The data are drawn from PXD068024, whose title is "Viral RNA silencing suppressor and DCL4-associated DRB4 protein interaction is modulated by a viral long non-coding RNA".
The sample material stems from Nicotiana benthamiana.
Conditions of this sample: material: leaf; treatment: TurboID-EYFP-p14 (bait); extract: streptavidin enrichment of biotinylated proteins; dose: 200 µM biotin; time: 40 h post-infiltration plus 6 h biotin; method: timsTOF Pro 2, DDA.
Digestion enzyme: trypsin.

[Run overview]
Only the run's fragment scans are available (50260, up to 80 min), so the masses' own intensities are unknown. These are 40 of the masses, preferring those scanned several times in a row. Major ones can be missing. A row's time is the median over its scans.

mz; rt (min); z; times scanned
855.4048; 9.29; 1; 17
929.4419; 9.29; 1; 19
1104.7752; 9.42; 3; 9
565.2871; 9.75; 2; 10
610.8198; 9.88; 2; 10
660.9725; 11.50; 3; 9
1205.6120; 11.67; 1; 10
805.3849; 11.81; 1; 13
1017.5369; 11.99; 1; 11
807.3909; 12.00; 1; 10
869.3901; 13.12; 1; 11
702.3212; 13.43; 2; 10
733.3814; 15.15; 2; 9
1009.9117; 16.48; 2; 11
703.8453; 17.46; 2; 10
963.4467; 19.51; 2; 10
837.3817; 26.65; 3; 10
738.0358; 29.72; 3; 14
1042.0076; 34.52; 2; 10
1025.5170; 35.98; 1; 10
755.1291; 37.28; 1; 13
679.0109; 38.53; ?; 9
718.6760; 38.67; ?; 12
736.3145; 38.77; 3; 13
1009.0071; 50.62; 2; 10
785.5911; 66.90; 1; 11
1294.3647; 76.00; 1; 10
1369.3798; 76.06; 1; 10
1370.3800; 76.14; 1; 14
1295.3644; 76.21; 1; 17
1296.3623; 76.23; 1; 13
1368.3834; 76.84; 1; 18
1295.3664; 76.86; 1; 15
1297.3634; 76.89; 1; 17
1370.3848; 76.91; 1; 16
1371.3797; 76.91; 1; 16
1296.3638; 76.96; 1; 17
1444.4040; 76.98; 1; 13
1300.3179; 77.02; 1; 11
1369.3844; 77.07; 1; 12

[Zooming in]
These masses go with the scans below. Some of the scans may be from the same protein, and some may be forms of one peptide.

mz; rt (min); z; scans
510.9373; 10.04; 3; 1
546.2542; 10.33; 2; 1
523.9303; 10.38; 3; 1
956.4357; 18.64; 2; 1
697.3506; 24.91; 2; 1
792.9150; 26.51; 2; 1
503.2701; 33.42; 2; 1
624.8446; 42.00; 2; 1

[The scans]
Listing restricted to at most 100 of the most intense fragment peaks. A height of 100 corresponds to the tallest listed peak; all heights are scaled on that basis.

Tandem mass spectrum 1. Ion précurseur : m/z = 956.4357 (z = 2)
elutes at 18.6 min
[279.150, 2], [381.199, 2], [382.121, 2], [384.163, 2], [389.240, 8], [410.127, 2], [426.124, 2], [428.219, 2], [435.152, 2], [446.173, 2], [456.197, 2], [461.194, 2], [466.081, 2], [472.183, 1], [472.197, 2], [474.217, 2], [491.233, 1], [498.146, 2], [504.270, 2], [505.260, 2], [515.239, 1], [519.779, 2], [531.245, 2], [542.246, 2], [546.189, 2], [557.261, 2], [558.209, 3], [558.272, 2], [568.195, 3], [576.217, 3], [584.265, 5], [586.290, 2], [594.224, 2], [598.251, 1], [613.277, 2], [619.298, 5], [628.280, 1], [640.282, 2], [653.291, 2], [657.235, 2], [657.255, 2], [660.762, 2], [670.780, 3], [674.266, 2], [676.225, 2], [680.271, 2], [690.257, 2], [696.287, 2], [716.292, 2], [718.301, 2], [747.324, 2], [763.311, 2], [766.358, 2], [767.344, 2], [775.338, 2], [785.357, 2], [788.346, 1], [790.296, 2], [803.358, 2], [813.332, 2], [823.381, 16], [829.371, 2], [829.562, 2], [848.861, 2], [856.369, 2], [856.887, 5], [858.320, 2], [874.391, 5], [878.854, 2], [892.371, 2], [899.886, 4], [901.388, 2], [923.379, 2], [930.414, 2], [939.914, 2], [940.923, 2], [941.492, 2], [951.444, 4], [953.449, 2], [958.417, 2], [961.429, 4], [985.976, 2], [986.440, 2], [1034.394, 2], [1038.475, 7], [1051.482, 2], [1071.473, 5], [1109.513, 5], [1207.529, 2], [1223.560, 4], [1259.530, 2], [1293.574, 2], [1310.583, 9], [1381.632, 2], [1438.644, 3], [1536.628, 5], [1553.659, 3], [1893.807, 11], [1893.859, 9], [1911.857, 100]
Peak labels:
| m/z | ion |
|---|---|
| 389.240 | y3 |
| 435.152 | internal GFDD |
| 474.217 | b5 |
| 504.270 | y4 |
| 531.245 | b6 |
| 584.265 | b7-18 |
| 619.298 | y5 |
| 766.358 | y6 |
| 785.357 | b9-18 |
| 803.358 | b9 |
| 823.381 | y7 |
| 856.369 | y17^2+ |
| 874.391 | b10 |
| 899.886 | y18^2+ |
| 951.444 | y8 |
| 961.429 | b11 |
| 1038.475 | y9 |
| 1071.473 | b12-18 |
| 1109.513 | y10 |
| 1223.560 | y11 |
| 1293.574 | b14 |
| 1310.583 | y12 |
| 1381.632 | y13 |
| 1438.644 | y14 |
| 1536.628 | y15-17 |
| 1553.659 | y15 |
| 1911.857 | precursor |
Rank 1: ISASDGASNASQGFDDLEK
Confidence in the match: 0.99
From: Uncharacterized protein LOC104227244 isoform X1 (LOC104227244, A0A1U7WCP5, Nicotiana sylvestris)

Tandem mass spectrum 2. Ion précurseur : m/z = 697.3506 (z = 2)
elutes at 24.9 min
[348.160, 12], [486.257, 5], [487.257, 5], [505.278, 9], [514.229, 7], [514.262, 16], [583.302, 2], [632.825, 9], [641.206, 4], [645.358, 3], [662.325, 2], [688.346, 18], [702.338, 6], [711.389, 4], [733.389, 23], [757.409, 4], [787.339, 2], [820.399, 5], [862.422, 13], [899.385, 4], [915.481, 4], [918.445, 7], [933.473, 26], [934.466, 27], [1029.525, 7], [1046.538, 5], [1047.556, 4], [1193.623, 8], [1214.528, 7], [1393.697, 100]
Peak labels:
| m/z | ion |
|---|---|
| 348.160 | b3 |
| 487.257 | y4-18 |
| 505.278 | y4 |
| 514.262 | b5-18 |
| 632.825 | y11^2+ |
| 688.346 | precursor-18^2+ |
| 733.389 | y6 |
| 862.422 | y7 |
| 933.473 | y8 |
| 1029.525 | y9-17 |
| 1046.538 | y9 |
| 1193.623 | y10 |
| 1393.697 | precursor |
Rank 1: EAFLAELDRDSK
Confidence in the match: 0.99
From: Uncharacterized protein LOC104227244 isoform X1 (LOC104227244, A0A1U7WCP5, Nicotiana sylvestris)

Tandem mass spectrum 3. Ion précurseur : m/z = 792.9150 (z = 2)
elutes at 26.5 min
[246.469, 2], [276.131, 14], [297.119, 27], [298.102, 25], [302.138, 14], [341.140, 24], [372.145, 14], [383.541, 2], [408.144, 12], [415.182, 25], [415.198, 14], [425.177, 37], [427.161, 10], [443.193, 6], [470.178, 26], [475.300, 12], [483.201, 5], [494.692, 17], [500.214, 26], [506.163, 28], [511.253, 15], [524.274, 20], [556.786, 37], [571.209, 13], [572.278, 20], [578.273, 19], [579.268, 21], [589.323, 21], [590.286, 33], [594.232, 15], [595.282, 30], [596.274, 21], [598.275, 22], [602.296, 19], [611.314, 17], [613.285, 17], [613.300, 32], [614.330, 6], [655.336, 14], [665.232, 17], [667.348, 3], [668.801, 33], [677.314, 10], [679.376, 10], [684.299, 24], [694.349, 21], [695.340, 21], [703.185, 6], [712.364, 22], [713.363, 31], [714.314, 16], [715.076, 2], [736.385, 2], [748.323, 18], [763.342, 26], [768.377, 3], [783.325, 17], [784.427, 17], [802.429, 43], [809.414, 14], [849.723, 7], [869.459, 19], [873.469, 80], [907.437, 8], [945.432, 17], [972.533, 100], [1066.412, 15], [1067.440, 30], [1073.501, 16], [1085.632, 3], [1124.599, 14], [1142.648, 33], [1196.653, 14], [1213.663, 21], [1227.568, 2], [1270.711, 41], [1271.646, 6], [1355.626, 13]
Peak labels:
| m/z | ion |
|---|---|
| 297.119 | b3-18 |
| 298.102 | b3-17 |
| 372.145 | b4 |
| 415.198 | a5 |
| 425.177 | b5-18 |
| 443.193 | b5 |
| 500.214 | b6 |
| 589.323 | y5 |
| 595.282 | b7-18 |
| 596.274 | b7-17 |
| 613.300 | b7 |
| 694.349 | b8-18 |
| 695.340 | b8-17 |
| 712.364 | b8 |
| 784.427 | y7-18 |
| 802.429 | y7 |
| 873.469 | y8 |
| 972.533 | y9 |
| 1085.632 | y10 |
| 1142.648 | y11 |
| 1196.653 | y12-17 |
| 1213.663 | y12 |
| 1270.711 | y13 |
Rank 1: GQEGAGIVAVNDDVLK
Confidence in the match: 0.99
From: amidophosphoribosyltransferase (LOC104219351, A0A1U7VJU1, Nicotiana sylvestris)

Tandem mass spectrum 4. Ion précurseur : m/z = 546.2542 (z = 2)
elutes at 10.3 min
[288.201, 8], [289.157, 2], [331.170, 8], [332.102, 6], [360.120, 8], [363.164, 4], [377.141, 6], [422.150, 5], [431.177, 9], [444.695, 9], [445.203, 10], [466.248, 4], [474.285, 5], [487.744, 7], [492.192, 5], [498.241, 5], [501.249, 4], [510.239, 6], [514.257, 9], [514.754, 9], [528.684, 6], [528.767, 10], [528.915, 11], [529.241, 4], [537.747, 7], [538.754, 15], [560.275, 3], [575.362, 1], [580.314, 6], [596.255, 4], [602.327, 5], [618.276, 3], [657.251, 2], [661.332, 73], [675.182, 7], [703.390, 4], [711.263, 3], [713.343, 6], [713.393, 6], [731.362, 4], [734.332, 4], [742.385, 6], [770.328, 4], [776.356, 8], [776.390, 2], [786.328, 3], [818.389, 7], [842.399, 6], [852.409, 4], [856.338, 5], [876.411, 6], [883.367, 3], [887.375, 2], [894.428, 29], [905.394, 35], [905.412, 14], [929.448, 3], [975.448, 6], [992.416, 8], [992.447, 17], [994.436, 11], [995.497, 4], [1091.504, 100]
Peak labels:
| m/z | ion |
|---|---|
| 288.201 | y2 |
| 331.170 | y5^2+ |
| 360.120 | internal DPM(+15.99) |
| 431.177 | b4 |
| 444.695 | y7-17^2+ |
| 514.257 | precursor-64^2+ |
| 514.754 | precursor-64^2+ 13C |
| 537.747 | precursor-17^2+ |
| 657.251 | b6-18 |
| 661.332 | y5 |
| 776.356 | y6 |
| 887.375 | y7-18 |
| 905.412 | y7 |
| 992.447 | y8 |
| 1091.504 | precursor |
Rank 1: VSEDPM(+15.99)ELR
Confidence in the match: 0.99
From: Uncharacterized protein LOC104227244 isoform X1 (LOC104227244, A0A1U7WCP5, Nicotiana sylvestris)

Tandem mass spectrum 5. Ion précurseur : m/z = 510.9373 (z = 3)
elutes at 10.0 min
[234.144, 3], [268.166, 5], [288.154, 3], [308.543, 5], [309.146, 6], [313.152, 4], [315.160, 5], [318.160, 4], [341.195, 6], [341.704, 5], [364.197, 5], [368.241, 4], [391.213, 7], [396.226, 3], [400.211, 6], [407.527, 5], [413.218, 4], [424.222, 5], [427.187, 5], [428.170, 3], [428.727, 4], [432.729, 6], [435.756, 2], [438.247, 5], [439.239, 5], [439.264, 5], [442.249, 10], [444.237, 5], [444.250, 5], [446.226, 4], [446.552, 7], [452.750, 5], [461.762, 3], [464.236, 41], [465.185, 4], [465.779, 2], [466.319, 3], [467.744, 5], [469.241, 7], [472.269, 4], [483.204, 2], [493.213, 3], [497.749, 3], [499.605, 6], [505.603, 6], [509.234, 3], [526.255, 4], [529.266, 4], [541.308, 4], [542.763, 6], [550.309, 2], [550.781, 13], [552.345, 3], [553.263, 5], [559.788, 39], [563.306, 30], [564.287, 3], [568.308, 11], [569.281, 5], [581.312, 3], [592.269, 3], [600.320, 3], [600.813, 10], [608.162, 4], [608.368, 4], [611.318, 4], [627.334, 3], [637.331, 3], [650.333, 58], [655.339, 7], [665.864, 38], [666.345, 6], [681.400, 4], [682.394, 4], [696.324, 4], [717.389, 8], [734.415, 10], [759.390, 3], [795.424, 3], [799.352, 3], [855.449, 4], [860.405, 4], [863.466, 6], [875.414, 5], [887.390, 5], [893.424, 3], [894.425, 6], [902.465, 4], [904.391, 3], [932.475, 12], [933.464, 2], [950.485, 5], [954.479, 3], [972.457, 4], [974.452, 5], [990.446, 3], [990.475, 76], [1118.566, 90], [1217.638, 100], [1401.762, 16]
Peak labels:
| m/z | ion |
|---|---|
| 234.144 | y2 |
| 288.154 | internal SVT |
| 432.729 | b8-17^2+ |
| 439.264 | internal VKPN |
| 446.226 | y4-18 |
| 464.236 | y4 |
| 469.241 | internal KPNE |
| 550.781 | y10-18^2+ |
| 559.788 | y10^2+ |
| 563.306 | y5 |
| 600.320 | y11-18^2+ |
| 600.813 | y11-17^2+ |
| 650.333 | y6 |
| 665.864 | y12^2+ |
| 734.415 | b7-18 |
| 863.466 | b8-18 |
| 875.414 | y8-18 |
| 893.424 | y8 |
| 950.485 | b9-18 |
| 972.457 | y9-18 |
| 990.475 | y9 |
| 1118.566 | y10 |
| 1217.638 | y11 |
| 1401.762 | y13 |
Rank 1: EAIVKPNESVTESK
Confidence in the match: 0.99
From: non-specific serine/threonine protein kinase (LOC104224998, A0A1U7WK47, Nicotiana sylvestris)

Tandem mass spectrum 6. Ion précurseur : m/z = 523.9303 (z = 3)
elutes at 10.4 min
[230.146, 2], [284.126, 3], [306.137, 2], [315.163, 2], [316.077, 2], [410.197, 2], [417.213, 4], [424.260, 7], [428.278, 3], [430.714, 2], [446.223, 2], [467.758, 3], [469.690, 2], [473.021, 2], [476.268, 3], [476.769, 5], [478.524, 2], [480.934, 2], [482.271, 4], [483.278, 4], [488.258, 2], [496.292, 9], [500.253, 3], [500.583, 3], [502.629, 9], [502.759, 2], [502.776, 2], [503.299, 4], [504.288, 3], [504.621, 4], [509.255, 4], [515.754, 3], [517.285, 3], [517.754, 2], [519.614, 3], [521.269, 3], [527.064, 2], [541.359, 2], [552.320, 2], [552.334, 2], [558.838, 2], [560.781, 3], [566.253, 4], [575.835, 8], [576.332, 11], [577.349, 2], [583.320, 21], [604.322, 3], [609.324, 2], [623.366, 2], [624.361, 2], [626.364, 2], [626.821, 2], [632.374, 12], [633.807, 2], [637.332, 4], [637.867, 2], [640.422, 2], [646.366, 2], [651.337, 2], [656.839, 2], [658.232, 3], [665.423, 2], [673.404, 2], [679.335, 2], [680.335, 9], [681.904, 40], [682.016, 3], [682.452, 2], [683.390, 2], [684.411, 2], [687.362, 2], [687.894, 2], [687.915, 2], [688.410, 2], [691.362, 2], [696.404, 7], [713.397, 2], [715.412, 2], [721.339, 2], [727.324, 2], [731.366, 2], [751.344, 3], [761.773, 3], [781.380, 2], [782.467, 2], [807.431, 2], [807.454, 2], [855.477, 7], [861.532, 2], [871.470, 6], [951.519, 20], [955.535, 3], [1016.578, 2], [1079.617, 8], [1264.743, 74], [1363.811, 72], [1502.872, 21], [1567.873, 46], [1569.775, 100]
Peak labels: no ion series assigned
Rank 1: unidentified
Seems to contain ions of: GM(+15.99)VLAKPGTITPHTK [z=3] - y4 482.271, y5 583.320, y6 696.404, b7 713.397, b9 871.470, y10 1079.617

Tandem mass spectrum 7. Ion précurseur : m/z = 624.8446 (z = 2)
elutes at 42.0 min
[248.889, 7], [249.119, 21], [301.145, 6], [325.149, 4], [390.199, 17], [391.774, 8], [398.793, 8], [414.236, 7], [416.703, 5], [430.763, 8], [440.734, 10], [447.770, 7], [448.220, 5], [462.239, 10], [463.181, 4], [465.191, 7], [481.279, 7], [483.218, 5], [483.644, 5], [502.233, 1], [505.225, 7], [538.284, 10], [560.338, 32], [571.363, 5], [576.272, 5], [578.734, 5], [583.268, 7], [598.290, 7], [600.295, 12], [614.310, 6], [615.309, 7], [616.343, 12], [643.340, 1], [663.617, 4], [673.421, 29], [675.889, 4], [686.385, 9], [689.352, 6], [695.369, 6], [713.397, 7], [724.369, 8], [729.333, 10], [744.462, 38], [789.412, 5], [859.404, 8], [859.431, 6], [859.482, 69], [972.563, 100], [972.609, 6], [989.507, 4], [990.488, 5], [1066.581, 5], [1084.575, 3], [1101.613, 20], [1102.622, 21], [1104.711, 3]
Peak labels:
| m/z | ion |
|---|---|
| 249.119 | a2 |
| 390.199 | b3 |
| 414.236 | internal ISNV |
| 505.225 | b4 |
| 560.338 | y5 |
| 576.272 | b5 |
| 616.343 | precursor-17^2+ |
| 673.421 | y6 |
| 689.352 | b6 |
| 744.462 | y7 |
| 859.482 | y8 |
| 972.563 | y9 |
| 989.507 | b9 |
| 1084.575 | b10-18 |
| 1101.613 | y10 |
| 1102.622 | y10 13C |
Rank 1: FELDAISNVLK
Confidence in the match: 0.99
From: Uncharacterized protein LOC104227244 isoform X1 (LOC104227244, A0A1U7WCP5, Nicotiana sylvestris)

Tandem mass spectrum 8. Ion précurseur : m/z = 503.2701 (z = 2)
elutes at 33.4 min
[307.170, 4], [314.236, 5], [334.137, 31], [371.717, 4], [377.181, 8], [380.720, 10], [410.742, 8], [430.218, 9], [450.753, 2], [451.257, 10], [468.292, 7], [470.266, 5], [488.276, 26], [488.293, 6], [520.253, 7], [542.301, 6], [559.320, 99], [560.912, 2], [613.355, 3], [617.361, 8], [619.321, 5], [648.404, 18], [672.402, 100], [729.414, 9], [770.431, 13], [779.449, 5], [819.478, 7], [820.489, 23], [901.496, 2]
Peak labels:
| m/z | ion |
|---|---|
| 334.137 | b3 |
| 470.266 | y4-18 |
| 488.276 | y4 |
| 542.301 | y5-17 |
| 559.320 | y5 |
| 672.402 | y6 |
| 819.478 | y7 |
Rank 1: DAFLAELAR
Confidence in the match: 0.99
From: a variant or close relative of Uncharacterized protein LOC104227244 isoform X1 (LOC104227244, A0A1U7WCP5, Nicotiana sylvestris)

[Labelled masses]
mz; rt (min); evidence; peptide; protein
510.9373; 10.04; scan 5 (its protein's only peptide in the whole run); EAIVKPNESVTESK; non-specific serine/threonine protein kinase (A0A1U7WK47) (rests on one peptide)
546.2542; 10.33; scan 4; VSEDPM(+15.99)ELR; Uncharacterized protein LOC104227244 isoform X1 (A0A1U7WCP5)
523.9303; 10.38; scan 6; unknown; -
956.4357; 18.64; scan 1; ISASDGASNASQGFDDLEK; Uncharacterized protein LOC104227244 isoform X1 (A0A1U7WCP5)
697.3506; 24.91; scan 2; EAFLAELDRDSK; Uncharacterized protein LOC104227244 isoform X1 (A0A1U7WCP5)
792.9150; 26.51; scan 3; GQEGAGIVAVNDDVLK; amidophosphoribosyltransferase (A0A1U7VJU1)
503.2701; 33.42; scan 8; DAFLAELAR; a variant or close relative of Uncharacterized protein LOC104227244 isoform X1 (A0A1U7WCP5)
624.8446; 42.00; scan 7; FELDAISNVLK; Uncharacterized protein LOC104227244 isoform X1 (A0A1U7WCP5)

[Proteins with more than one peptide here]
- Scans 1, 2, 4, 7 and 8: 5 peptides of Uncharacterized protein LOC104227244 isoform X1 (LOC104227244, A0A1U7WCP5, Nicotiana sylvestris) or of its close relatives.